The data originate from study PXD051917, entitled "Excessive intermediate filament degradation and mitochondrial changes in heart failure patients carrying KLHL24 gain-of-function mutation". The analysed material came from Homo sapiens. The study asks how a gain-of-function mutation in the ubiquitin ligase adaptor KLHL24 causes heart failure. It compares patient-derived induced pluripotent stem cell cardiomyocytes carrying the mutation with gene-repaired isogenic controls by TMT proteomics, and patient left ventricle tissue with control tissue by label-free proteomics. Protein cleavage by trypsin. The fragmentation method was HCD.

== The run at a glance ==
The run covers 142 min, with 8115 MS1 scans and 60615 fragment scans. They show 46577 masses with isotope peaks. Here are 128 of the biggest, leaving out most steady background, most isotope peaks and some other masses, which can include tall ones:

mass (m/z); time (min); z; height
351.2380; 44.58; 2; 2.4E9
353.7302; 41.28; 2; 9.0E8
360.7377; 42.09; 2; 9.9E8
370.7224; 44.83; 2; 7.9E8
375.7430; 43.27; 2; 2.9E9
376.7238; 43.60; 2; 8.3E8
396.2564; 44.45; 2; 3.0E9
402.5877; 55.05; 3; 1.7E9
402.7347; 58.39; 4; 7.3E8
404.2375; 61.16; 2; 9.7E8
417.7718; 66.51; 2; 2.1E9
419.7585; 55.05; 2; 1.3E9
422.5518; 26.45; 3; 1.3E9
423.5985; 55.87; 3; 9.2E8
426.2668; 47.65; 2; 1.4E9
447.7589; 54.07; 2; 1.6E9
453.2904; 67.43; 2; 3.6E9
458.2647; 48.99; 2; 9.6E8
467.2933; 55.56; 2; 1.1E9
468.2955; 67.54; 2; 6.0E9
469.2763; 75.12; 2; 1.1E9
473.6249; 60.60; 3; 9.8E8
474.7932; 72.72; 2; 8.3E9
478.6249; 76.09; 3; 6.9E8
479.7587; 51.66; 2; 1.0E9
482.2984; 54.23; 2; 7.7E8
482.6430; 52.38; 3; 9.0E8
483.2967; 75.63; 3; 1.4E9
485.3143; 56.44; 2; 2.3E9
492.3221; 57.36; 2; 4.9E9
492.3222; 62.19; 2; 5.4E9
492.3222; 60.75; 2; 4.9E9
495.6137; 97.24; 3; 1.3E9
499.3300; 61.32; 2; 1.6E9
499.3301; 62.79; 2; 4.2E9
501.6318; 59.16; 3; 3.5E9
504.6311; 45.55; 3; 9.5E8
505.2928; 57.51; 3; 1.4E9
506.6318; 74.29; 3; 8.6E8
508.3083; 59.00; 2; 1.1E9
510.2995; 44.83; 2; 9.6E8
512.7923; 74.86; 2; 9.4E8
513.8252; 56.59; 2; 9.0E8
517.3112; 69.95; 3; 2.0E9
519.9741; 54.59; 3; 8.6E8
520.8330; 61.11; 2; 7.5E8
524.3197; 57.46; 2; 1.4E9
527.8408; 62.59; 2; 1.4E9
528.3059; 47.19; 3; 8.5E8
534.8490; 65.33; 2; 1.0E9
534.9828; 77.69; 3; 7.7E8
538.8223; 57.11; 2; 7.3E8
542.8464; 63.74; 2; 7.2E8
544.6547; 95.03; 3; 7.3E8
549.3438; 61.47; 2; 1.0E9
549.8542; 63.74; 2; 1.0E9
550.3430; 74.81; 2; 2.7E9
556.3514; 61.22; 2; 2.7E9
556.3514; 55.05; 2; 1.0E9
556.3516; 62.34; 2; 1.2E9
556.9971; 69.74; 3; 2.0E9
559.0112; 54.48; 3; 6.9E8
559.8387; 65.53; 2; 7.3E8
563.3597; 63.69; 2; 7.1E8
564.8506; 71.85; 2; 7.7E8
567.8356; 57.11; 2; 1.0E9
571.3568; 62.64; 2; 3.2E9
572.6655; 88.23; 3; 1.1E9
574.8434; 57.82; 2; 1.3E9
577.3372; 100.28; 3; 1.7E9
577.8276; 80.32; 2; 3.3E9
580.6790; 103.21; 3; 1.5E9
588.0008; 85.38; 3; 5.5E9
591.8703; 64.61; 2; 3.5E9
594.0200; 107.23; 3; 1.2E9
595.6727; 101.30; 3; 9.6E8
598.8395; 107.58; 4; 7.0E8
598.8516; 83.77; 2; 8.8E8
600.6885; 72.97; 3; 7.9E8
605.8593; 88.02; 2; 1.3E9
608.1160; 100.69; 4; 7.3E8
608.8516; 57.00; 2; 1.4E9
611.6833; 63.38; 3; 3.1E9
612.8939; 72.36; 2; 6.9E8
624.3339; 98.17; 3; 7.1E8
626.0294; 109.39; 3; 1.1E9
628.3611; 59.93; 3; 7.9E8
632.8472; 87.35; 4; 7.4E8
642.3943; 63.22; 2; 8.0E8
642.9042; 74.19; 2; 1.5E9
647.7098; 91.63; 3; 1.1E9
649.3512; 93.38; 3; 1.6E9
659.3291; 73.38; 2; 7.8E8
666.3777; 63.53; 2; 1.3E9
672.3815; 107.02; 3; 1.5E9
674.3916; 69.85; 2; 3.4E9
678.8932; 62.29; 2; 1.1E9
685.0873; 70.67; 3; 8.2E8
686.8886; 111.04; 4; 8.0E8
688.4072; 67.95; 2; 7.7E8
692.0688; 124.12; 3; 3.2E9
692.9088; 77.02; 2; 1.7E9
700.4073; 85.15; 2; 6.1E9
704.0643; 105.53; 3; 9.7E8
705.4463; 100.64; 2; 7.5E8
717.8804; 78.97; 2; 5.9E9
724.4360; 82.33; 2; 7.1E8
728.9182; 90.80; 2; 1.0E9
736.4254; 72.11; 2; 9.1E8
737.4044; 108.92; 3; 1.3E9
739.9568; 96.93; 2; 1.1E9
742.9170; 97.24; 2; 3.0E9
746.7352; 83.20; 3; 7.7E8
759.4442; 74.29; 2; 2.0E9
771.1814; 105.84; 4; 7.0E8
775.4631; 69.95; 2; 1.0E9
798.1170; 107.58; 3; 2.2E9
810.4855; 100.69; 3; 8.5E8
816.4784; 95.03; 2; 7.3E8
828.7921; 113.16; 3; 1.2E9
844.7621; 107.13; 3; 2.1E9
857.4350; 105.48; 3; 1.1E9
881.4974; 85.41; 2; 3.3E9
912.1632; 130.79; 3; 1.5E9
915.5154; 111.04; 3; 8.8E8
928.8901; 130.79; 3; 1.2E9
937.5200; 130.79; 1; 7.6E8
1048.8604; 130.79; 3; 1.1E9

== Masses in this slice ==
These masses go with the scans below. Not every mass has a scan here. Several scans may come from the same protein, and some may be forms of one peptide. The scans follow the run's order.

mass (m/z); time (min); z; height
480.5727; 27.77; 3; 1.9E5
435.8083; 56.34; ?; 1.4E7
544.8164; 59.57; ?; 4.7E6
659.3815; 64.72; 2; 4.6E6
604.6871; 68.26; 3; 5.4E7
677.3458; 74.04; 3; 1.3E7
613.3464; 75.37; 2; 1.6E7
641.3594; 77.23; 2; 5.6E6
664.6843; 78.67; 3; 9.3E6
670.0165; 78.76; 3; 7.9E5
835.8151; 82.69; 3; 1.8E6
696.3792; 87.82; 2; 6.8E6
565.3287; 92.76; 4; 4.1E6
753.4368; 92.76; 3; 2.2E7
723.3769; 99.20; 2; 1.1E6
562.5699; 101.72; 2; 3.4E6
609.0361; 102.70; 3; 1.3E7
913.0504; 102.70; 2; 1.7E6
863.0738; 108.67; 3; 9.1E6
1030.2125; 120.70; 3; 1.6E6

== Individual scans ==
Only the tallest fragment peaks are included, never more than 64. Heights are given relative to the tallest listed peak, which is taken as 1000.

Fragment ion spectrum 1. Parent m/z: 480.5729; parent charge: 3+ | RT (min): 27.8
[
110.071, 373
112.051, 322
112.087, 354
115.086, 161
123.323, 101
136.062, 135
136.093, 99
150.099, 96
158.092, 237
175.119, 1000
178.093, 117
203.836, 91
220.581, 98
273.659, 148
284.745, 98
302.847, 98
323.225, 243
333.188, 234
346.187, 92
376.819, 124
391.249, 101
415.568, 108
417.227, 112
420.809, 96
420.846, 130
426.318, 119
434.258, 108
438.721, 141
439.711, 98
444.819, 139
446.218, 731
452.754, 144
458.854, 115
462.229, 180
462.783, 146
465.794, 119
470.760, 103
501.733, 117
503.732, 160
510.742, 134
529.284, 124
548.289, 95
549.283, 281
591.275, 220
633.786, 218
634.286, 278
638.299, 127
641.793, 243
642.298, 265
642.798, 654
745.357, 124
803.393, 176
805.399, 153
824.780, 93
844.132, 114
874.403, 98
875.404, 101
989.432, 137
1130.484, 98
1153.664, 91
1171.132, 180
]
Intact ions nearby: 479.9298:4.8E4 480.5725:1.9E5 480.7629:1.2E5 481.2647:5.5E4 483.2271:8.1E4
Rank 1: [TMTpro]-EDGSREEGTR
Match probability: 0.99
Lower-ranked matches: nothing close
Source protein: IQ motif and SEC7 domain-containing protein 2 (IQSEC2, Q5JU85)
Labelled peaks:
[
110.071, 373 (?)
112.051, 322 (?)
112.087, 354 (imm R-NH3)
115.086, 161 (?)
123.323, 101 (?)
136.062, 135 (?)
136.093, 99 (?)
150.099, 96 (?)
158.092, 237 (y1-NH3)
175.119, 1000 (y1)
178.093, 117 (?)
203.836, 91 (?)
220.581, 98 (?)
273.659, 148 (?)
284.745, 98 (?)
302.847, 98 (?)
323.225, 243 (?)
333.188, 234 (y3)
346.187, 92 (?)
376.819, 124 (?)
391.249, 101 (?)
415.568, 108 (?)
417.227, 112 (?)
420.809, 96 (?)
420.846, 130 (?)
426.318, 119 (?)
434.258, 108 (b1)
438.721, 141 (?)
439.711, 98 (?)
444.819, 139 (?)
446.218, 731 (y8^2+)
452.754, 144 (?)
458.854, 115 (?)
462.229, 180 (y4)
462.783, 146 (?)
465.794, 119 (?)
470.760, 103 (?)
501.733, 117 (?)
503.732, 160 (y9^2+)
510.742, 134 (?)
529.284, 124 (?)
548.289, 95 (?)
549.283, 281 (b2)
591.275, 220 (y5)
633.786, 218 (?)
634.286, 278 (?)
638.299, 127 (?)
641.793, 243 (?)
642.298, 265 (?)
642.798, 654 (?)
745.357, 124 (?)
803.393, 176 (?)
805.399, 153 (?)
824.780, 93 (?)
844.132, 114 (?)
874.403, 98 (y8-NH3)
875.404, 101 (y8-NH3 isotope)
989.432, 137 (y9-NH3)
1130.484, 98 (?)
1153.664, 91 (?)
1171.132, 180 (?)
]

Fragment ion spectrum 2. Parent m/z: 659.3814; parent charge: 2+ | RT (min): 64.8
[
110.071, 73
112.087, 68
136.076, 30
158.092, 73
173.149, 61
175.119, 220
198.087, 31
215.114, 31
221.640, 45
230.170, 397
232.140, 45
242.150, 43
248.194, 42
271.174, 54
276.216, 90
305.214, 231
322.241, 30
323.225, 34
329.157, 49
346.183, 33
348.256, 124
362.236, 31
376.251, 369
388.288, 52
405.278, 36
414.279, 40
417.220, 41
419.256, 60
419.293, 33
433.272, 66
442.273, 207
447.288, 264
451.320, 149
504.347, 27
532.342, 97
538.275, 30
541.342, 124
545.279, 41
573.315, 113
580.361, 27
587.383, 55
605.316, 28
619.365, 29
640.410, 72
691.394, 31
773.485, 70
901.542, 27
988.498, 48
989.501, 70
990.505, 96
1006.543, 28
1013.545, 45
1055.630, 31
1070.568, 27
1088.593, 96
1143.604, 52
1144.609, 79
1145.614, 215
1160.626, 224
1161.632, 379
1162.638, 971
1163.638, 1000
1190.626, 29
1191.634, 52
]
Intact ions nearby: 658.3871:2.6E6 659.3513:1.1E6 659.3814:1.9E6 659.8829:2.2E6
Rank 1: [TMTpro]-GGLQLQANGR
Match probability: 0.90
Lower-ranked matches: nothing close
Source protein: Obscurin (OBSCN, Q5VST9)
Labelled peaks:
[
110.071, 73 (?)
112.087, 68 (imm R-NH3)
136.076, 30 (?)
158.092, 73 (y1-NH3)
173.149, 61 (?)
175.119, 220 (y1)
198.087, 31 (?)
215.114, 31 (y2-NH3)
221.640, 45 (?)
230.170, 397 (?)
232.140, 45 (y2)
242.150, 43 (?)
248.194, 42 (?)
271.174, 54 (?)
276.216, 90 (?)
305.214, 231 (whole tag)
322.241, 30 (?)
323.225, 34 (?)
329.157, 49 (y3-NH3)
346.183, 33 (y3)
348.256, 124 (?)
362.236, 31 (b1)
376.251, 369 (?)
388.288, 52 (?)
405.278, 36 (?)
414.279, 40 (?)
417.220, 41 (y4)
419.256, 60 (b2)
419.293, 33 (?)
433.272, 66 (?)
442.273, 207 (?)
447.288, 264 (?)
451.320, 149 (?)
504.347, 27 (a3)
532.342, 97 (b3)
538.275, 30 (?)
541.342, 124 (?)
545.279, 41 (y5)
573.315, 113 (?)
580.361, 27 (?)
587.383, 55 (?)
605.316, 28 (?)
619.365, 29 (?)
640.410, 72 (?)
691.394, 31 (?)
773.485, 70 (b5)
901.542, 27 (b6)
988.498, 48 (?)
989.501, 70 (?)
990.505, 96 (?)
1006.543, 28 (?)
1013.545, 45 (?)
1055.630, 31 (?)
1070.568, 27 (?)
1088.593, 96 (?)
1143.604, 52 (?)
1144.609, 79 (?)
1145.614, 215 (?)
1160.626, 224 (?)
1161.632, 379 (?)
1162.638, 971 (?)
1163.638, 1000 (?)
1190.626, 29 (?)
1191.634, 52 (?)
]

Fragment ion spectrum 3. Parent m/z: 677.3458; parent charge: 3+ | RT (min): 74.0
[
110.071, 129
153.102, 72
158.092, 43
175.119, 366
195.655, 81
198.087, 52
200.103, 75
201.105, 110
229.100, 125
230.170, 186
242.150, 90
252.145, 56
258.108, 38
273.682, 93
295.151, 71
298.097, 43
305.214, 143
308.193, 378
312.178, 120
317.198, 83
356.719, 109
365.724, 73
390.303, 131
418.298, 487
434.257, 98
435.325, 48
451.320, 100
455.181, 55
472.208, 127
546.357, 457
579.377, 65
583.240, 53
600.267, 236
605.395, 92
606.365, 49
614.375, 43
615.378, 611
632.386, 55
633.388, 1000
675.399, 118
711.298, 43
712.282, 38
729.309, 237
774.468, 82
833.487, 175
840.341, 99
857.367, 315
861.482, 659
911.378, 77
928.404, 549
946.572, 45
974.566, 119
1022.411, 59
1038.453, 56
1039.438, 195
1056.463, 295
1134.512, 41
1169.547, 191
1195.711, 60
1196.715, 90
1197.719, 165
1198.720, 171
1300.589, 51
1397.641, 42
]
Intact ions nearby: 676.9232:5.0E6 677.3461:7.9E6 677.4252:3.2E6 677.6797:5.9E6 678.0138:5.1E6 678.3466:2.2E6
Rank 1: [TMTpro]-IQSPMLQAQEQC[Carbamidomethyl]HR
Match probability: 0.99
Lower-ranked matches: nothing close
Source protein: Obscurin (OBSCN, Q5VST9)
Labelled peaks:
[
110.071, 129 (imm H)
153.102, 72 (?)
158.092, 43 (y1-NH3)
175.119, 366 (y1)
195.655, 81 (?)
198.087, 52 (?)
200.103, 75 (int QA)
201.105, 110 (int PM-CO)
229.100, 125 (int PM)
230.170, 186 (?)
242.150, 90 (int LQ)
252.145, 56 (?)
258.108, 38 (int QE)
273.682, 93 (?)
295.151, 71 (y2-NH3)
298.097, 43 (int C[Carbamidomethyl]H)
305.214, 143 (whole tag)
308.193, 378 (?)
312.178, 120 (y2)
317.198, 83 (?)
356.719, 109 (?)
365.724, 73 (?)
390.303, 131 (a1)
418.298, 487 (b1)
434.257, 98 (?)
435.325, 48 (?)
451.320, 100 (?)
455.181, 55 (y3-NH3)
472.208, 127 (y3)
546.357, 457 (b2)
579.377, 65 (?)
583.240, 53 (y4-NH3)
600.267, 236 (y4)
605.395, 92 (a3)
606.365, 49 (?)
614.375, 43 (?)
615.378, 611 (b3-H2O)
632.386, 55 (?)
633.388, 1000 (b3)
675.399, 118 (?)
711.298, 43 (y5-H2O)
712.282, 38 (y5-NH3)
729.309, 237 (y5)
774.468, 82 (?)
833.487, 175 (a5)
840.341, 99 (y6-NH3)
857.367, 315 (y6)
861.482, 659 (b5)
911.378, 77 (y7-NH3)
928.404, 549 (y7)
946.572, 45 (a6)
974.566, 119 (b6)
1022.411, 59 (?)
1038.453, 56 (y8-H2O)
1039.438, 195 (y8-NH3)
1056.463, 295 (y8)
1134.512, 41 (?)
1169.547, 191 (y9)
1195.711, 60 (?)
1196.715, 90 (?)
1197.719, 165 (?)
1198.720, 171 (?)
1300.589, 51 (y10)
1397.641, 42 (y11)
]

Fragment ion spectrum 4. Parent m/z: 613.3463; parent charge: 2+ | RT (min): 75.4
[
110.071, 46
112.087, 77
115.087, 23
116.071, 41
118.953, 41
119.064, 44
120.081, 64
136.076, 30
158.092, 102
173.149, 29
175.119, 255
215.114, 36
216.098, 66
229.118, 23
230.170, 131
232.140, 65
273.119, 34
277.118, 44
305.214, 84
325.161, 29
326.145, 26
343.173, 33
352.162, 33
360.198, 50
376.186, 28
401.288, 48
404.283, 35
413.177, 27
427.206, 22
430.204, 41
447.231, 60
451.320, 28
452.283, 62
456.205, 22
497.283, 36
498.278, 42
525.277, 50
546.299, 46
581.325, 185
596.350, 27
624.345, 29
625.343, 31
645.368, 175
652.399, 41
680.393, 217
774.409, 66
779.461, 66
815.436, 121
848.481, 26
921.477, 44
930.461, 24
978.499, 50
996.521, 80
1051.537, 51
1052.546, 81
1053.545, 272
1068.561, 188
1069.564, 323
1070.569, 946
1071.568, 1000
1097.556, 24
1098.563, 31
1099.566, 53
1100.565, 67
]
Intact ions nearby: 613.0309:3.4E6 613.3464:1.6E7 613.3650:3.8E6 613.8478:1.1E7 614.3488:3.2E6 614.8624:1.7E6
Rank 1: [TMTpro]-FEVVSQGR
Match probability: 0.99
Lower-ranked matches: nothing close
Source protein: Obscurin (OBSCN, Q5VST9)
Labelled peaks:
[
110.071, 46 (?)
112.087, 77 (imm R-NH3)
115.087, 23 (?)
116.071, 41 (?)
118.953, 41 (?)
119.064, 44 (?)
120.081, 64 (imm F)
136.076, 30 (?)
158.092, 102 (y1-NH3)
173.149, 29 (?)
175.119, 255 (y1)
215.114, 36 (y2-NH3)
216.098, 66 (?)
229.118, 23 (?)
230.170, 131 (?)
232.140, 65 (y2)
273.119, 34 (int SQG)
277.118, 44 (?)
305.214, 84 (whole tag)
325.161, 29 (?)
326.145, 26 (?)
343.173, 33 (y3-NH3)
352.162, 33 (?)
360.198, 50 (y3)
376.186, 28 (?)
401.288, 48 (?)
404.283, 35 (?)
413.177, 27 (?)
427.206, 22 (?)
430.204, 41 (y4-NH3)
447.231, 60 (y4)
451.320, 28 (?)
452.283, 62 (b1)
456.205, 22 (?)
497.283, 36 (?)
498.278, 42 (?)
525.277, 50 (?)
546.299, 46 (y5)
581.325, 185 (b2)
596.350, 27 (?)
624.345, 29 (?)
625.343, 31 (?)
645.368, 175 (y6)
652.399, 41 (a3)
680.393, 217 (b3)
774.409, 66 (y7)
779.461, 66 (b4)
815.436, 121 (?)
848.481, 26 (b5-H2O)
921.477, 44 (?)
930.461, 24 (?)
978.499, 50 (?)
996.521, 80 (?)
1051.537, 51 (?)
1052.546, 81 (?)
1053.545, 272 (?)
1068.561, 188 (?)
1069.564, 323 (?)
1070.569, 946 (?)
1071.568, 1000 (?)
1097.556, 24 (?)
1098.563, 31 (?)
1099.566, 53 (?)
1100.565, 67 (?)
]

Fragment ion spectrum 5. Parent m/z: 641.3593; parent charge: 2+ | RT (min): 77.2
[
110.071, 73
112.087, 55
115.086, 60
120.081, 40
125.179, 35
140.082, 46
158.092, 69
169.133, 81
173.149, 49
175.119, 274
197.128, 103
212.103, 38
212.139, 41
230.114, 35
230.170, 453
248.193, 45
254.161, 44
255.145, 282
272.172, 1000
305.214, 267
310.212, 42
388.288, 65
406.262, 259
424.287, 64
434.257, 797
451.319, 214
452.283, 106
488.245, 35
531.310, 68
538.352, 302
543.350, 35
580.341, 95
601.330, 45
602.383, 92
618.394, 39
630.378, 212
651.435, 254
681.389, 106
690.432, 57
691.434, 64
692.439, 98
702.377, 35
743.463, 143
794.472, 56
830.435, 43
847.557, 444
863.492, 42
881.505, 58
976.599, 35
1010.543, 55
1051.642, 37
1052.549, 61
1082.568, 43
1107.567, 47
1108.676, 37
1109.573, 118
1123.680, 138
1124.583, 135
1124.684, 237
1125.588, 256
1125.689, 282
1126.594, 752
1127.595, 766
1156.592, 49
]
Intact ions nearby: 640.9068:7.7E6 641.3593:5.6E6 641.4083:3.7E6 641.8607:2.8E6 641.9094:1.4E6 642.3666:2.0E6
Rank 1: [TMTpro]-FQTLSEPR
Match probability: 0.99
Lower-ranked matches: nothing close
Source protein: Obscurin (OBSCN, Q5VST9)
Labelled peaks:
[
110.071, 73 (?)
112.087, 55 (imm R-NH3)
115.086, 60 (?)
120.081, 40 (imm F)
125.179, 35 (?)
140.082, 46 (?)
158.092, 69 (y1-NH3)
169.133, 81 (?)
173.149, 49 (?)
175.119, 274 (y1)
197.128, 103 (?)
212.103, 38 (?)
212.139, 41 (?)
230.114, 35 (?)
230.170, 453 (?)
248.193, 45 (?)
254.161, 44 (y2-H2O)
255.145, 282 (y2-NH3)
272.172, 1000 (y2)
305.214, 267 (whole tag)
310.212, 42 (?)
388.288, 65 (?)
406.262, 259 (?)
424.287, 64 (a1)
434.257, 797 (?)
451.319, 214 (?)
452.283, 106 (b1)
488.245, 35 (y4)
531.310, 68 (?)
538.352, 302 (?)
543.350, 35 (?)
580.341, 95 (b2)
601.330, 45 (y5)
602.383, 92 (?)
618.394, 39 (?)
630.378, 212 (?)
651.435, 254 (?)
681.389, 106 (b3)
690.432, 57 (?)
691.434, 64 (?)
692.439, 98 (?)
702.377, 35 (y6)
743.463, 143 (?)
794.472, 56 (b4)
830.435, 43 (y7)
847.557, 444 (?)
863.492, 42 (b5-H2O)
881.505, 58 (b5)
976.599, 35 (?)
1010.543, 55 (b6)
1051.642, 37 (?)
1052.549, 61 (?)
1082.568, 43 (?)
1107.567, 47 (?)
1108.676, 37 (?)
1109.573, 118 (?)
1123.680, 138 (?)
1124.583, 135 (?)
1124.684, 237 (?)
1125.588, 256 (?)
1125.689, 282 (?)
1126.594, 752 (?)
1127.595, 766 (?)
1156.592, 49 (?)
]

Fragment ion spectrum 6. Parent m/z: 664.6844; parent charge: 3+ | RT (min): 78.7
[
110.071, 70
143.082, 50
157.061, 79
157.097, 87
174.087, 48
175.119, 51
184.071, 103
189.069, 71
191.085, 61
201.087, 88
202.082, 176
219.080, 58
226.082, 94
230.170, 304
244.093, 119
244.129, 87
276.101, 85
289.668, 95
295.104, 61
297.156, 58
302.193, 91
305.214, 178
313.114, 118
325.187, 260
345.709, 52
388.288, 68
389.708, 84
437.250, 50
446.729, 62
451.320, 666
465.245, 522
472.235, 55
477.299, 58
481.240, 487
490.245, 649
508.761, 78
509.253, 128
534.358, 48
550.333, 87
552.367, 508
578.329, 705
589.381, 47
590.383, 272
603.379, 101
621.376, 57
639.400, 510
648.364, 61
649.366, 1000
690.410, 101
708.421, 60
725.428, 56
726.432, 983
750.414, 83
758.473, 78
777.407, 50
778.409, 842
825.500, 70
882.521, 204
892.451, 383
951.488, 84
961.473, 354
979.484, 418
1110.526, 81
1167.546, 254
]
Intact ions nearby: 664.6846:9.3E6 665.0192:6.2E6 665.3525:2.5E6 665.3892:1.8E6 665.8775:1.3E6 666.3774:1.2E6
Rank 1: [TMTpro]-C[Carbamidomethyl]LAENSMGVSSTK[TMTpro]
Match probability: 0.99
Lower-ranked matches: nothing close
Source protein: Obscurin (OBSCN, Q5VST9)
Labelled peaks:
[
110.071, 70 (?)
143.082, 50 (?)
157.061, 79 (?)
157.097, 87 (int GV)
174.087, 48 (int NS-CO)
175.119, 51 (?)
184.071, 103 (int NS-H2O)
189.069, 71 (int MG)
191.085, 61 (int SM-CO)
201.087, 88 (int AE)
202.082, 176 (int NS)
219.080, 58 (int SM)
226.082, 94 (int EN-H2O)
230.170, 304 (?)
244.093, 119 (int EN)
244.129, 87 (int GVS)
276.101, 85 (int SMG)
289.668, 95 (?)
295.104, 61 (?)
297.156, 58 (?)
302.193, 91 (?)
305.214, 178 (whole tag)
313.114, 118 (?)
325.187, 260 (?)
345.709, 52 (?)
388.288, 68 (?)
389.708, 84 (?)
437.250, 50 (a1)
446.729, 62 (?)
451.320, 666 (y1)
465.245, 522 (b1)
472.235, 55 (?)
477.299, 58 (?)
481.240, 487 (?)
490.245, 649 (?)
508.761, 78 (?)
509.253, 128 (?)
534.358, 48 (y2-H2O)
550.333, 87 (a2)
552.367, 508 (y2)
578.329, 705 (b2)
589.381, 47 (?)
590.383, 272 (?)
603.379, 101 (?)
621.376, 57 (a3)
639.400, 510 (y3)
648.364, 61 (?)
649.366, 1000 (b3)
690.410, 101 (?)
708.421, 60 (y4-H2O)
725.428, 56 (?)
726.432, 983 (y4)
750.414, 83 (a4)
758.473, 78 (?)
777.407, 50 (?)
778.409, 842 (b4)
825.500, 70 (y5)
882.521, 204 (y6)
892.451, 383 (b5)
951.488, 84 (a6)
961.473, 354 (b6-H2O)
979.484, 418 (b6)
1110.526, 81 (b7)
1167.546, 254 (b8)
]

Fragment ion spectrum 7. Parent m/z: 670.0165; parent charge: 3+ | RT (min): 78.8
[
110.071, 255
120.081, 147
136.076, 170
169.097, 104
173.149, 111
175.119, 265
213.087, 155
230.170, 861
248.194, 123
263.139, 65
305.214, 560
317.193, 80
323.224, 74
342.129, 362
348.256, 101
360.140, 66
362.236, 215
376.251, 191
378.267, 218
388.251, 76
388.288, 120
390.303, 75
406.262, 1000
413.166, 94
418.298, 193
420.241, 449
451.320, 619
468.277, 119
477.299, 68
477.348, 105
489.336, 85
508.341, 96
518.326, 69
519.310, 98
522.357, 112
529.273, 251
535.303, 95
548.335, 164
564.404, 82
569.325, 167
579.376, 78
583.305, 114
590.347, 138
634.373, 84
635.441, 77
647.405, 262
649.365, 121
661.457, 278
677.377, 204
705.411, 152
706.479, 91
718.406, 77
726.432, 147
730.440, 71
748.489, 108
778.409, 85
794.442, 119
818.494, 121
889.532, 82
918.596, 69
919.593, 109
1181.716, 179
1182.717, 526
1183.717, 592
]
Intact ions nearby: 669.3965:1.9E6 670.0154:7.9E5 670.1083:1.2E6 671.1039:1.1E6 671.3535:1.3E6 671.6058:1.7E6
Against scan 6, the neutral mass is about 16.00 Da heavier. Shared peaks include scan 6's b3, b4, y1 and y4.
Rank 1: [TMTpro]-C[Carbamidomethyl]LAENSM[Oxidation]GVSSTK[TMTpro]
Match probability: 0.65
Lower-ranked matches: [TMTpro]-DIGSALTRMC[Carbamidomethyl]MRHR (0.10)
More than one sequence is compatible with the scan.
Source protein: Obscurin (OBSCN, Q5VST9), if the peptide is right
Labelled peaks, assuming the first:
[
110.071, 255 (?)
120.081, 147 (?)
136.076, 170 (?)
169.097, 104 (?)
173.149, 111 (?)
175.119, 265 (?)
213.087, 155 (?)
230.170, 861 (?)
248.194, 123 (?)
263.139, 65 (?)
305.214, 560 (whole tag)
317.193, 80 (?)
323.224, 74 (?)
342.129, 362 (?)
348.256, 101 (?)
360.140, 66 (?)
362.236, 215 (?)
376.251, 191 (?)
378.267, 218 (?)
388.251, 76 (?)
388.288, 120 (?)
390.303, 75 (?)
406.262, 1000 (?)
413.166, 94 (?)
418.298, 193 (?)
420.241, 449 (?)
451.320, 619 (y1)
468.277, 119 (?)
477.299, 68 (?)
477.348, 105 (?)
489.336, 85 (?)
508.341, 96 (?)
518.326, 69 (?)
519.310, 98 (?)
522.357, 112 (?)
529.273, 251 (?)
535.303, 95 (?)
548.335, 164 (?)
564.404, 82 (?)
569.325, 167 (?)
579.376, 78 (?)
583.305, 114 (?)
590.347, 138 (?)
634.373, 84 (?)
635.441, 77 (?)
647.405, 262 (?)
649.365, 121 (b3)
661.457, 278 (?)
677.377, 204 (?)
705.411, 152 (?)
706.479, 91 (?)
718.406, 77 (?)
726.432, 147 (y4)
730.440, 71 (?)
748.489, 108 (?)
778.409, 85 (b4)
794.442, 119 (?)
818.494, 121 (?)
889.532, 82 (?)
918.596, 69 (?)
919.593, 109 (?)
1181.716, 179 (?)
1182.717, 526 (?)
1183.717, 592 (?)
]

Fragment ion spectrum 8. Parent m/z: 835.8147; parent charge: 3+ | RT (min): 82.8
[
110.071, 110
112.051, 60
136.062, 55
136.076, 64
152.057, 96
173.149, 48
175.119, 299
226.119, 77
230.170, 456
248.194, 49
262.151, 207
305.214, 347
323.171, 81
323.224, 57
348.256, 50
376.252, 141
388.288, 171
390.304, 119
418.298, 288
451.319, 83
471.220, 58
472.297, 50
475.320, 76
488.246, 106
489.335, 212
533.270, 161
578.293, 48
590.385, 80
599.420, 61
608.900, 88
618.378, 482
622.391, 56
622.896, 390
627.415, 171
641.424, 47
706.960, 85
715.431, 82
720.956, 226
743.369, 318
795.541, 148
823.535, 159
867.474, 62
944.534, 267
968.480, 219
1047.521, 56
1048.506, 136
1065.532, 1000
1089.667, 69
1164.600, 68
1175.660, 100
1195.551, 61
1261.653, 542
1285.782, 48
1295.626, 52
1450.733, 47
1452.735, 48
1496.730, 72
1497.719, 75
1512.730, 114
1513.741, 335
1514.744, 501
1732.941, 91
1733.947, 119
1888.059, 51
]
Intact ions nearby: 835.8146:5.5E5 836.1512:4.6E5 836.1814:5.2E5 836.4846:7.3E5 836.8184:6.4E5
Rank 1: [TMTpro]-LAEPPK[TMTpro]PVPPQPSAPESR
Match probability: 0.99
Lower-ranked matches: nothing close
Source protein: Obscurin (OBSCN, Q5VST9)
Labelled peaks:
[
110.071, 110 (?)
112.051, 60 (?)
136.062, 55 (?)
136.076, 64 (?)
152.057, 96 (?)
173.149, 48 (?)
175.119, 299 (y1)
226.119, 77 (int PQ)
230.170, 456 (?)
248.194, 49 (?)
262.151, 207 (y2)
305.214, 347 (whole tag)
323.171, 81 (int PPQ)
323.224, 57 (?)
348.256, 50 (?)
376.252, 141 (?)
388.288, 171 (?)
390.304, 119 (a1)
418.298, 288 (b1)
451.319, 83 (?)
471.220, 58 (y4-NH3)
472.297, 50 (?)
475.320, 76 (?)
488.246, 106 (y4)
489.335, 212 (b2)
533.270, 161 (y10^2+)
578.293, 48 (int PPQPSA)
590.385, 80 (a3)
599.420, 61 (?)
608.900, 88 (?)
618.378, 482 (b3)
622.391, 56 (?)
622.896, 390 (b6^2+)
627.415, 171 (int PPK[TMTpro])
641.424, 47 (?)
706.960, 85 (?)
715.431, 82 (b4)
720.956, 226 (b8^2+)
743.369, 318 (y7)
795.541, 148 (?)
823.535, 159 (int PPK[TMTpro]PV)
867.474, 62 (?)
944.534, 267 (y15^2+)
968.480, 219 (y9)
1047.521, 56 (y10-H2O)
1048.506, 136 (y10-NH3)
1065.532, 1000 (y10)
1089.667, 69 (?)
1164.600, 68 (y11)
1175.660, 100 (?)
1195.551, 61 (?)
1261.653, 542 (y12)
1285.782, 48 (?)
1295.626, 52 (?)
1450.733, 47 (?)
1452.735, 48 (?)
1496.730, 72 (?)
1497.719, 75 (?)
1512.730, 114 (?)
1513.741, 335 (?)
1514.744, 501 (?)
1732.941, 91 (?)
1733.947, 119 (?)
1888.059, 51 (y15)
]

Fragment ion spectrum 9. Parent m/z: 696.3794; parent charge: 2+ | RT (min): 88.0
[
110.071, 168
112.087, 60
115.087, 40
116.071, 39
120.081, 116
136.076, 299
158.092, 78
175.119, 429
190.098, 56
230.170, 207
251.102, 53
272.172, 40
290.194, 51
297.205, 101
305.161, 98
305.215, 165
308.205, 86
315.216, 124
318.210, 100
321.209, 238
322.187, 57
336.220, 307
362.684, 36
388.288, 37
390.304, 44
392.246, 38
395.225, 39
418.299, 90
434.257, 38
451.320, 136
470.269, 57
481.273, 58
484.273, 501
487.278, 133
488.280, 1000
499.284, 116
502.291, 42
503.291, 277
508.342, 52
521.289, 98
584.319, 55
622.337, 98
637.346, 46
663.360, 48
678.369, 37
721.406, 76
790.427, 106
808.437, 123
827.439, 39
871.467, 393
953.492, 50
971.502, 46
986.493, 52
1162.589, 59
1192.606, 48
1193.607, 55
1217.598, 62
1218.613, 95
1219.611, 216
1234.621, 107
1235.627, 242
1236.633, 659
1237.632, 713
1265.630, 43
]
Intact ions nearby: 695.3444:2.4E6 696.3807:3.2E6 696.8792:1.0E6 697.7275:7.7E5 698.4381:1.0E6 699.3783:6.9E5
Rank 1: [TMTpro]-TDTVSYVFR
Match probability: 0.99
Lower-ranked matches: nothing close
Source protein: Obscurin (OBSCN, Q5VST9)
Labelled peaks:
[
110.071, 168 (?)
112.087, 60 (imm R-NH3)
115.087, 40 (?)
116.071, 39 (?)
120.081, 116 (imm F)
136.076, 299 (imm Y)
158.092, 78 (y1-NH3)
175.119, 429 (y1)
190.098, 56 (?)
230.170, 207 (?)
251.102, 53 (?)
272.172, 40 (?)
290.194, 51 (?)
297.205, 101 (?)
305.161, 98 (y2-NH3)
305.215, 165 (whole tag)
308.205, 86 (?)
315.216, 124 (?)
318.210, 100 (?)
321.209, 238 (?)
322.187, 57 (y2)
336.220, 307 (?)
362.684, 36 (?)
388.288, 37 (?)
390.304, 44 (?)
392.246, 38 (?)
395.225, 39 (?)
418.299, 90 (?)
434.257, 38 (?)
451.320, 136 (?)
470.269, 57 (?)
481.273, 58 (?)
484.273, 501 (?)
487.278, 133 (?)
488.280, 1000 (?)
499.284, 116 (?)
502.291, 42 (?)
503.291, 277 (?)
508.342, 52 (?)
521.289, 98 (b2)
584.319, 55 (y4)
622.337, 98 (b3)
637.346, 46 (?)
663.360, 48 (?)
678.369, 37 (?)
721.406, 76 (b4)
790.427, 106 (b5-H2O)
808.437, 123 (b5)
827.439, 39 (?)
871.467, 393 (y7)
953.492, 50 (b6-H2O)
971.502, 46 (b6)
986.493, 52 (y8)
1162.589, 59 (?)
1192.606, 48 (?)
1193.607, 55 (?)
1217.598, 62 (?)
1218.613, 95 (?)
1219.611, 216 (?)
1234.621, 107 (?)
1235.627, 242 (?)
1236.633, 659 (?)
1237.632, 713 (?)
1265.630, 43 (?)
]

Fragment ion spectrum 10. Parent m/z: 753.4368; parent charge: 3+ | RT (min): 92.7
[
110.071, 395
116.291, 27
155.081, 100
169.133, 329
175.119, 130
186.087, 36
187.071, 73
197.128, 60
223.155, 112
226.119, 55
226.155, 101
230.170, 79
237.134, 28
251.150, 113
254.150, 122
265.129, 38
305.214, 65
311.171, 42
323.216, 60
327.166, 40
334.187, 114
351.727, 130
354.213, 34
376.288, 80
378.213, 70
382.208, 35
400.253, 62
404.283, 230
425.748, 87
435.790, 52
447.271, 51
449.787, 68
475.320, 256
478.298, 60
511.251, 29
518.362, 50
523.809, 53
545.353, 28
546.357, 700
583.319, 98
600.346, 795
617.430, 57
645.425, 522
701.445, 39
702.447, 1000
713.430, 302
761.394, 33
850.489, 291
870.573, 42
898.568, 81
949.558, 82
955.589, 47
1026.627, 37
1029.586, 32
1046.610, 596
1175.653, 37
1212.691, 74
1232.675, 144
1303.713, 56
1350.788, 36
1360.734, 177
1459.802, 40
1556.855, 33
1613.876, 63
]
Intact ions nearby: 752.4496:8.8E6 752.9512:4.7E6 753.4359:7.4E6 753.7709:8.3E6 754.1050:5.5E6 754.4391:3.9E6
Rank 1: [TMTpro]-VAAVGPVGAGEPVHLPQTVR
Match probability: 0.99
Lower-ranked matches: nothing close
Source protein: Obscurin (OBSCN, Q5VST9)
Labelled peaks:
[
110.071, 395 (imm H)
116.291, 27 (?)
155.081, 100 (int GP)
169.133, 329 (int PV-CO)
175.119, 130 (y1)
186.087, 36 (int GAG)
187.071, 73 (int GE)
197.128, 60 (int PV)
223.155, 112 (int HL-CO)
226.119, 55 (int PQ)
226.155, 101 (?)
230.170, 79 (?)
237.134, 28 (int VH)
251.150, 113 (int HL)
254.150, 122 (int VGP)
265.129, 38 (?)
305.214, 65 (whole tag)
311.171, 42 (int GPVG)
323.216, 60 (?)
327.166, 40 (int PQT)
334.187, 114 (int PVH)
351.727, 130 (?)
354.213, 34 (?)
376.288, 80 (a1)
378.213, 70 (?)
382.208, 35 (int PVGAG)
400.253, 62 (?)
404.283, 230 (b1)
425.748, 87 (y7^2+)
435.790, 52 (?)
447.271, 51 (int PVHL)
449.787, 68 (?)
475.320, 256 (b2)
478.298, 60 (?)
511.251, 29 (int PVGAGE)
518.362, 50 (a3)
523.809, 53 (y9^2+)
545.353, 28 (?)
546.357, 700 (b3)
583.319, 98 (y5-NH3)
600.346, 795 (y5)
617.430, 57 (a4)
645.425, 522 (b4)
701.445, 39 (?)
702.447, 1000 (b5)
713.430, 302 (y6)
761.394, 33 (?)
850.489, 291 (y7)
870.573, 42 (a7)
898.568, 81 (b7)
949.558, 82 (y8)
955.589, 47 (b8)
1026.627, 37 (b9)
1029.586, 32 (y9-NH3)
1046.610, 596 (y9)
1175.653, 37 (y10)
1212.691, 74 (b11)
1232.675, 144 (y11)
1303.713, 56 (y12)
1350.788, 36 (?)
1360.734, 177 (y13)
1459.802, 40 (y14)
1556.855, 33 (y15)
1613.876, 63 (y16)
]

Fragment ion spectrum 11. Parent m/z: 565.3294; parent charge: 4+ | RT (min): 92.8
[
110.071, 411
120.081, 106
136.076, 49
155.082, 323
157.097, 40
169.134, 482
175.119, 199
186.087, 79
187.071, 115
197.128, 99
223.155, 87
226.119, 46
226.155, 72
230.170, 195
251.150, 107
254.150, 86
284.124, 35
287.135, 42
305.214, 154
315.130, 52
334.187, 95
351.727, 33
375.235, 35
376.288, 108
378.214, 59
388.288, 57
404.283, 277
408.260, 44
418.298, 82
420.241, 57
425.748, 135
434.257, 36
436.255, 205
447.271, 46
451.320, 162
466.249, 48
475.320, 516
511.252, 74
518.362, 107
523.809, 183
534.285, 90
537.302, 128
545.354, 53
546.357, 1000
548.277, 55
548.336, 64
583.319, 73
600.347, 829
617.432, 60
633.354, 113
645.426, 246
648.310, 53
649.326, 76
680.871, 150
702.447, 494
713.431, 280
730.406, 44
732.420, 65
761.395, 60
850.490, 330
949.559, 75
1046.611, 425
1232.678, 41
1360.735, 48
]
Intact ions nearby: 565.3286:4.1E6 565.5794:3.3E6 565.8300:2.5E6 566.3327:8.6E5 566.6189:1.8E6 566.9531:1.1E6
The same neutral mass as scan 10, at another charge and at about the same time. The peaks in common include that scan's y6, y7, y7^2+, y8, y9, y9^2+, y11 and y13.
Rank 1: [TMTpro]-VAAVGPVGAGEPVHLPQTVR
Match probability: 0.99
Lower-ranked matches: nothing close
Source protein: Obscurin (OBSCN, Q5VST9)
Labelled peaks:
[
110.071, 411 (imm H)
120.081, 106 (?)
136.076, 49 (?)
155.082, 323 (int GP)
157.097, 40 (int VG)
169.134, 482 (int PV-CO)
175.119, 199 (y1)
186.087, 79 (int GAG)
187.071, 115 (int GE)
197.128, 99 (int PV)
223.155, 87 (int HL-CO)
226.119, 46 (int PQ)
226.155, 72 (?)
230.170, 195 (?)
251.150, 107 (int HL)
254.150, 86 (int VGP)
284.124, 35 (int GEP)
287.135, 42 (?)
305.214, 154 (whole tag)
315.130, 52 (int GAGE)
334.187, 95 (int PVH)
351.727, 33 (?)
375.235, 35 (y3)
376.288, 108 (a1)
378.214, 59 (?)
388.288, 57 (?)
404.283, 277 (b1)
408.260, 44 (?)
418.298, 82 (?)
420.241, 57 (?)
425.748, 135 (y7^2+)
434.257, 36 (?)
436.255, 205 (?)
447.271, 46 (int PVHL)
451.320, 162 (?)
466.249, 48 (?)
475.320, 516 (b2)
511.252, 74 (int PVGAGE)
518.362, 107 (a3)
523.809, 183 (y9^2+)
534.285, 90 (?)
537.302, 128 (?)
545.354, 53 (?)
546.357, 1000 (b3)
548.277, 55 (?)
548.336, 64 (?)
583.319, 73 (y5-NH3)
600.347, 829 (y5)
617.432, 60 (a4)
633.354, 113 (?)
645.426, 246 (b4)
648.310, 53 (?)
649.326, 76 (?)
680.871, 150 (y13^2+)
702.447, 494 (b5)
713.431, 280 (y6)
730.406, 44 (y14^2+)
732.420, 65 (?)
761.395, 60 (?)
850.490, 330 (y7)
949.559, 75 (y8)
1046.611, 425 (y9)
1232.678, 41 (y11)
1360.735, 48 (y13)
]

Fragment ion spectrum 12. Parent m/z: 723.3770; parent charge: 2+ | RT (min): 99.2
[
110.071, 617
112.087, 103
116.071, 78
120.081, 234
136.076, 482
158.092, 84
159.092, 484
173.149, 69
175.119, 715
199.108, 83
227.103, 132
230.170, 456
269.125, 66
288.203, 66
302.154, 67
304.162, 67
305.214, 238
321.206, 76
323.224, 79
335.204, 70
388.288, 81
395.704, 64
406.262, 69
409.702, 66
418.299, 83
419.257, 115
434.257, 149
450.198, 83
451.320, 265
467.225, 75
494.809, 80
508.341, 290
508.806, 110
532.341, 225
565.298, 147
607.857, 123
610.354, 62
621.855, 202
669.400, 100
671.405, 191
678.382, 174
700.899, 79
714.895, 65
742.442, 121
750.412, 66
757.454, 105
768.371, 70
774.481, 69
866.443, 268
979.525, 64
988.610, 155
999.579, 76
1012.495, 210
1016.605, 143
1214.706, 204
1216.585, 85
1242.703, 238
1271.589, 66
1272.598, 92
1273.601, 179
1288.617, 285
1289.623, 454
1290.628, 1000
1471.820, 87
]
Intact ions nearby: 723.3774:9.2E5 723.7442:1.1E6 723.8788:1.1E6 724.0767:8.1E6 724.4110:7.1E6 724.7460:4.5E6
Rank 1: [TMTpro]-EMLMGIYER
Match probability: 0.99
Lower-ranked matches: nothing close
Source protein: IQ motif and SEC7 domain-containing protein 1 (IQSEC1, Q6DN90)
Labelled peaks:
[
110.071, 617 (?)
112.087, 103 (imm R-NH3)
116.071, 78 (?)
120.081, 234 (?)
136.076, 482 (imm Y)
158.092, 84 (y1-NH3)
159.092, 484 (?)
173.149, 69 (?)
175.119, 715 (y1)
199.108, 83 (?)
227.103, 132 (?)
230.170, 456 (?)
269.125, 66 (?)
288.203, 66 (?)
302.154, 67 (int LMG)
304.162, 67 (y2)
305.214, 238 (whole tag)
321.206, 76 (?)
323.224, 79 (?)
335.204, 70 (?)
388.288, 81 (?)
395.704, 64 (?)
406.262, 69 (a1)
409.702, 66 (?)
418.299, 83 (?)
419.257, 115 (?)
434.257, 149 (b1)
450.198, 83 (y3-NH3)
451.320, 265 (?)
467.225, 75 (y3)
494.809, 80 (?)
508.341, 290 (?)
508.806, 110 (?)
532.341, 225 (?)
565.298, 147 (b2)
607.857, 123 (?)
610.354, 62 (?)
621.855, 202 (?)
669.400, 100 (?)
671.405, 191 (?)
678.382, 174 (b3)
700.899, 79 (?)
714.895, 65 (?)
742.442, 121 (?)
750.412, 66 (?)
757.454, 105 (?)
768.371, 70 (y6)
774.481, 69 (?)
866.443, 268 (b5)
979.525, 64 (b6)
988.610, 155 (?)
999.579, 76 (?)
1012.495, 210 (y8)
1016.605, 143 (?)
1214.706, 204 (?)
1216.585, 85 (?)
1242.703, 238 (?)
1271.589, 66 (?)
1272.598, 92 (?)
1273.601, 179 (?)
1288.617, 285 (?)
1289.623, 454 (?)
1290.628, 1000 (?)
1471.820, 87 (?)
]

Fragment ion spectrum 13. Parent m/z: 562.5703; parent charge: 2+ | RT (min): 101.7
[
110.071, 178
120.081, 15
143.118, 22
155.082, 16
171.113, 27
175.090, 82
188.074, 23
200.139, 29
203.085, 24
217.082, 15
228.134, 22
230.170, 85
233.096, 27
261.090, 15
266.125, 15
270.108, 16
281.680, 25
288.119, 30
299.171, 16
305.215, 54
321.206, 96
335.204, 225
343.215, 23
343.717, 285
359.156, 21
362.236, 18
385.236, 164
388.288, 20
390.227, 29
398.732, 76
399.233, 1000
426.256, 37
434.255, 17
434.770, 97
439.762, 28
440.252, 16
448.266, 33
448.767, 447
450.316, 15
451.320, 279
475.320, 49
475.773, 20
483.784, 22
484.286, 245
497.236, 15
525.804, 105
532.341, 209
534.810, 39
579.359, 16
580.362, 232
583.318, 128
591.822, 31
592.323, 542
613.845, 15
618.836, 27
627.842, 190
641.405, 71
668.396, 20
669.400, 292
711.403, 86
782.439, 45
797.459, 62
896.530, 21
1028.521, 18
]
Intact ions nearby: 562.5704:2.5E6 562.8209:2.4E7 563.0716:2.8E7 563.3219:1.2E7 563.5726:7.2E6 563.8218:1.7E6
Rank 1: unknown
Several fragments fit a peptide of similar m/z: [TMTpro]-GLGHQVATDALVAMEK[TMTpro]/4 at m/z 562.82, with y1 451.320, b2 475.320, b3 532.341, y2 580.362, b4 669.400, y3 711.403, y4 782.439, b5 797.459, b6 896.530

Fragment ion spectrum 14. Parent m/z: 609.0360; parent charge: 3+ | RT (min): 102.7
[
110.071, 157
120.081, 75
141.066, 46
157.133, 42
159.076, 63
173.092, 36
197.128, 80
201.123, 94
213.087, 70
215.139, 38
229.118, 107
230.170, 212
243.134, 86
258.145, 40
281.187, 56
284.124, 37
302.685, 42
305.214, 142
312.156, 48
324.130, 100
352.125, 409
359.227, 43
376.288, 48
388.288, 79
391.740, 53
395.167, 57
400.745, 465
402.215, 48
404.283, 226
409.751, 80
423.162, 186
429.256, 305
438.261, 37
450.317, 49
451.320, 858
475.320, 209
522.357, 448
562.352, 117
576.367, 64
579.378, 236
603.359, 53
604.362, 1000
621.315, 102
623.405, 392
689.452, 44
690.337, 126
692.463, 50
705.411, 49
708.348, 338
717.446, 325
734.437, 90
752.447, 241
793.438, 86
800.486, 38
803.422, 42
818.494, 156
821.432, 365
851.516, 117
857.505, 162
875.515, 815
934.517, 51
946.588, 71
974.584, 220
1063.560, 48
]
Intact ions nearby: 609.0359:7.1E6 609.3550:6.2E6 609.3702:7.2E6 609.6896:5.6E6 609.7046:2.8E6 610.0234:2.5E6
Rank 1: [TMTpro]-VAEITGVVETAK[TMTpro]
Match probability: 0.99
Lower-ranked matches: nothing close
Source protein: RNA polymerase-associated protein RTF1 homolog (RTF1, Q92541)
Labelled peaks:
[
110.071, 157 (?)
120.081, 75 (?)
141.066, 46 (int TG-H2O)
157.133, 42 (?)
159.076, 63 (int TG)
173.092, 36 (int TA)
197.128, 80 (int IT-H2O)
201.123, 94 (int VE-CO)
213.087, 70 (?)
215.139, 38 (int IT)
229.118, 107 (int VE)
230.170, 212 (?)
243.134, 86 (int EI)
258.145, 40 (int TGV)
281.187, 56 (?)
284.124, 37 (?)
302.685, 42 (?)
305.214, 142 (whole tag)
312.156, 48 (?)
324.130, 100 (?)
352.125, 409 (?)
359.227, 43 (?)
376.288, 48 (a1)
388.288, 79 (?)
391.740, 53 (?)
395.167, 57 (?)
400.745, 465 (?)
402.215, 48 (?)
404.283, 226 (b1)
409.751, 80 (?)
423.162, 186 (?)
429.256, 305 (?)
438.261, 37 (?)
450.317, 49 (?)
451.320, 858 (y1)
475.320, 209 (b2)
522.357, 448 (y2)
562.352, 117 (?)
576.367, 64 (a3)
579.378, 236 (?)
603.359, 53 (prec-NH3^3+)
604.362, 1000 (b3)
621.315, 102 (?)
623.405, 392 (y3)
689.452, 44 (a4)
690.337, 126 (?)
692.463, 50 (?)
705.411, 49 (?)
708.348, 338 (?)
717.446, 325 (b4)
734.437, 90 (y4-H2O)
752.447, 241 (y4)
793.438, 86 (?)
800.486, 38 (b5-H2O)
803.422, 42 (?)
818.494, 156 (b5)
821.432, 365 (?)
851.516, 117 (y5)
857.505, 162 (b6-H2O)
875.515, 815 (b6)
934.517, 51 (?)
946.588, 71 (a7)
974.584, 220 (b7)
1063.560, 48 (?)
]

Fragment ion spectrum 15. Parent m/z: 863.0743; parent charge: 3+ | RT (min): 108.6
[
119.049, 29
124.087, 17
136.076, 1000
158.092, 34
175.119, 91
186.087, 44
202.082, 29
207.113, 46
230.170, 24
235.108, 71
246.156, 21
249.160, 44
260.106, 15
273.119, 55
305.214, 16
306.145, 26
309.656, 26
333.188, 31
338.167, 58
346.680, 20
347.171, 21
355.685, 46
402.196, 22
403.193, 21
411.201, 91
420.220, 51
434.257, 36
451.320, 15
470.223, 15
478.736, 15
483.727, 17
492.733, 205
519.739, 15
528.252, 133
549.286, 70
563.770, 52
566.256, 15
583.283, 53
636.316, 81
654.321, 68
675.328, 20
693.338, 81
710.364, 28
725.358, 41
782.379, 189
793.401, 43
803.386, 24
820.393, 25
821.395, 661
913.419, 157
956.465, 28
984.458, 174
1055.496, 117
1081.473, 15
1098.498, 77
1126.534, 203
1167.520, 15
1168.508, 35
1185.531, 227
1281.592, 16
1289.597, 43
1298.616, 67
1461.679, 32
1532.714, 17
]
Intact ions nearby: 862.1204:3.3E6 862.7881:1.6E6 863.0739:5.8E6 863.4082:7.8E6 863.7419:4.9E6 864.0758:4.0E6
Rank 1: [TMTpro]-EDSGQYAAYISNAMGAAYSSAR
Match probability: 0.99
Lower-ranked matches: nothing close
Source protein: Obscurin (OBSCN, Q5VST9)
Labelled peaks:
[
119.049, 29 (?)
124.087, 17 (?)
136.076, 1000 (imm Y)
158.092, 34 (y1-NH3)
175.119, 91 (y1)
186.087, 44 (int GQ)
202.082, 29 (int SN)
207.113, 46 (int YA-CO)
230.170, 24 (?)
235.108, 71 (int YA)
246.156, 21 (y2)
249.160, 44 (?)
260.106, 15 (int AMG)
273.119, 55 (int SGQ)
305.214, 16 (whole tag)
306.145, 26 (int YAA)
309.656, 26 (?)
333.188, 31 (y3)
338.167, 58 (?)
346.680, 20 (?)
347.171, 21 (?)
355.685, 46 (?)
402.196, 22 (?)
403.193, 21 (y4-NH3)
411.201, 91 (?)
420.220, 51 (y4)
434.257, 36 (b1)
451.320, 15 (?)
470.223, 15 (?)
478.736, 15 (?)
483.727, 17 (y10-H2O^2+)
492.733, 205 (y10^2+)
519.739, 15 (?)
528.252, 133 (?)
549.286, 70 (b2)
563.770, 52 (?)
566.256, 15 (y5-NH3)
583.283, 53 (y5)
636.316, 81 (b3)
654.321, 68 (y6)
675.328, 20 (b4-H2O)
693.338, 81 (b4)
710.364, 28 (?)
725.358, 41 (y7)
782.379, 189 (y8)
793.401, 43 (a5)
803.386, 24 (b5-H2O)
820.393, 25 (?)
821.395, 661 (b5)
913.419, 157 (y9)
956.465, 28 (a6)
984.458, 174 (b6)
1055.496, 117 (b7)
1081.473, 15 (y11-NH3)
1098.498, 77 (y11)
1126.534, 203 (b8)
1167.520, 15 (y12-H2O)
1168.508, 35 (y12-NH3)
1185.531, 227 (y12)
1281.592, 16 (y13-NH3)
1289.597, 43 (b9)
1298.616, 67 (y13)
1461.679, 32 (y14)
1532.714, 17 (y15)
]

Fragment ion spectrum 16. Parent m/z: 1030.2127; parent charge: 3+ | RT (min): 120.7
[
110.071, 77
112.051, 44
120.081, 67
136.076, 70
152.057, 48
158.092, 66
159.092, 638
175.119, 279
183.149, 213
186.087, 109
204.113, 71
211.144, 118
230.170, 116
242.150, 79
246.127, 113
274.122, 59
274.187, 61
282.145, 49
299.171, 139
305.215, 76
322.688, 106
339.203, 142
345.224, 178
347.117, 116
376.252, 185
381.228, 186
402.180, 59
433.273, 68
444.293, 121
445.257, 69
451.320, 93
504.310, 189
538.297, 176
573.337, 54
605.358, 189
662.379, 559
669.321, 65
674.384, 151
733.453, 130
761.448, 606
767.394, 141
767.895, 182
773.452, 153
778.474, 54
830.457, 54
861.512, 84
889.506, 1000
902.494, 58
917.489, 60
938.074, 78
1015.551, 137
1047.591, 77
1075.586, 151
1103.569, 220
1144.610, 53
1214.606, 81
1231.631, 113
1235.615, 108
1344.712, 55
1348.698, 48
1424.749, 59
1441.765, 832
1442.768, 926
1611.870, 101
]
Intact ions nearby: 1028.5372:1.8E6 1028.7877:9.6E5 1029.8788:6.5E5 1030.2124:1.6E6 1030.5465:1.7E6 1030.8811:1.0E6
Rank 1: [TMTpro]-AGATGVQWC[Carbamidomethyl]LQGLPLQSNEVTEVAVR via the M+1 peak
Match probability: 0.99
Lower-ranked matches: nothing close
Source protein: Obscurin (OBSCN, Q5VST9)
Labelled peaks:
[
110.071, 77 (?)
112.051, 44 (?)
120.081, 67 (?)
136.076, 70 (?)
152.057, 48 (?)
158.092, 66 (y1-NH3)
159.092, 638 (imm W)
175.119, 279 (y1)
183.149, 213 (int LP-CO)
186.087, 109 (int QG)
204.113, 71 (?)
211.144, 118 (int LP)
230.170, 116 (?)
242.150, 79 (int LQ)
246.127, 113 (int C[Carbamidomethyl]L-CO)
274.122, 59 (int C[Carbamidomethyl]L)
274.187, 61 (y2)
282.145, 49 (?)
299.171, 139 (int LQG)
305.215, 76 (whole tag)
322.688, 106 (?)
339.203, 142 (int PLQ)
345.224, 178 (y3)
347.117, 116 (int WC[Carbamidomethyl])
376.252, 185 (b1)
381.228, 186 (?)
402.180, 59 (int C[Carbamidomethyl]LQ)
433.273, 68 (b2)
444.293, 121 (y4)
445.257, 69 (?)
451.320, 93 (?)
504.310, 189 (b3)
538.297, 176 (?)
573.337, 54 (y5)
605.358, 189 (b4)
662.379, 559 (b5)
669.321, 65 (int PLQSNE)
674.384, 151 (y6)
733.453, 130 (a6)
761.448, 606 (b6)
767.394, 141 (?)
767.895, 182 (?)
773.452, 153 (y7)
778.474, 54 (?)
830.457, 54 (?)
861.512, 84 (a7)
889.506, 1000 (b7)
902.494, 58 (y8)
917.489, 60 (?)
938.074, 78 (?)
1015.551, 137 (?)
1047.591, 77 (a8)
1075.586, 151 (b8)
1103.569, 220 (y10)
1144.610, 53 (?)
1214.606, 81 (y11-NH3)
1231.631, 113 (y11)
1235.615, 108 (b9)
1344.712, 55 (y12)
1348.698, 48 (b10)
1424.749, 59 (y13-NH3)
1441.765, 832 (y13)
1442.768, 926 (y13 isotope)
1611.870, 101 (y15)
]

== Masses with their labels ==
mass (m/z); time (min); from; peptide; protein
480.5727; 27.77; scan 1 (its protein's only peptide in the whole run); [TMTpro]-EDGSREEGTR; IQSEC2 (rests on one peptide)
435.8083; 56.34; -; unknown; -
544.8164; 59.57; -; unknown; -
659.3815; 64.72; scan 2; [TMTpro]-GGLQLQANGR; OBSCN
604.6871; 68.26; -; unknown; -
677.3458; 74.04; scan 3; [TMTpro]-IQSPMLQAQEQC[Carbamidomethyl]HR; OBSCN
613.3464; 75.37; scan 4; [TMTpro]-FEVVSQGR; OBSCN
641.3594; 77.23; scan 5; [TMTpro]-FQTLSEPR; OBSCN
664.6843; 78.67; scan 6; [TMTpro]-C[Carbamidomethyl]LAENSMGVSSTK[TMTpro]; OBSCN
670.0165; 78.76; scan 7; [TMTpro]-C[Carbamidomethyl]LAENSM[Oxidation]GVSSTK[TMTpro] (uncertain); OBSCN, if the peptide is right
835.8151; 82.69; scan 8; [TMTpro]-LAEPPK[TMTpro]PVPPQPSAPESR; OBSCN
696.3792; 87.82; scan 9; [TMTpro]-TDTVSYVFR; OBSCN
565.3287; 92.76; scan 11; [TMTpro]-VAAVGPVGAGEPVHLPQTVR; OBSCN
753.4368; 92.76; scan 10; [TMTpro]-VAAVGPVGAGEPVHLPQTVR; OBSCN
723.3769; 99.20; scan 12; [TMTpro]-EMLMGIYER; IQSEC1
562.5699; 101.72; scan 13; unknown; -
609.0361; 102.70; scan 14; [TMTpro]-VAEITGVVETAK[TMTpro]; RTF1
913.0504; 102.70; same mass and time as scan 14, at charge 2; [TMTpro]-VAEITGVVETAK[TMTpro]; RTF1
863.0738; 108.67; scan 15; [TMTpro]-EDSGQYAAYISNAMGAAYSSAR; OBSCN
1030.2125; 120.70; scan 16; [TMTpro]-AGATGVQWC[Carbamidomethyl]LQGLPLQSNEVTEVAVR via the M+1 peak; OBSCN

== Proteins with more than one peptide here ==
- Scans 2, 3, 4, 5, 6, 8, 9, 10, 11, 15 and 16: 10 peptides of Obscurin (OBSCN, Q5VST9). These scans cover residues 3925-3934, 4185-4210, 4596-4633, 4669-4676, 5199-5211, 5326-5347, 5940-5948, 6154-6161 and 6199-6212 of its 7968 residues. Scan 7 may belong here too.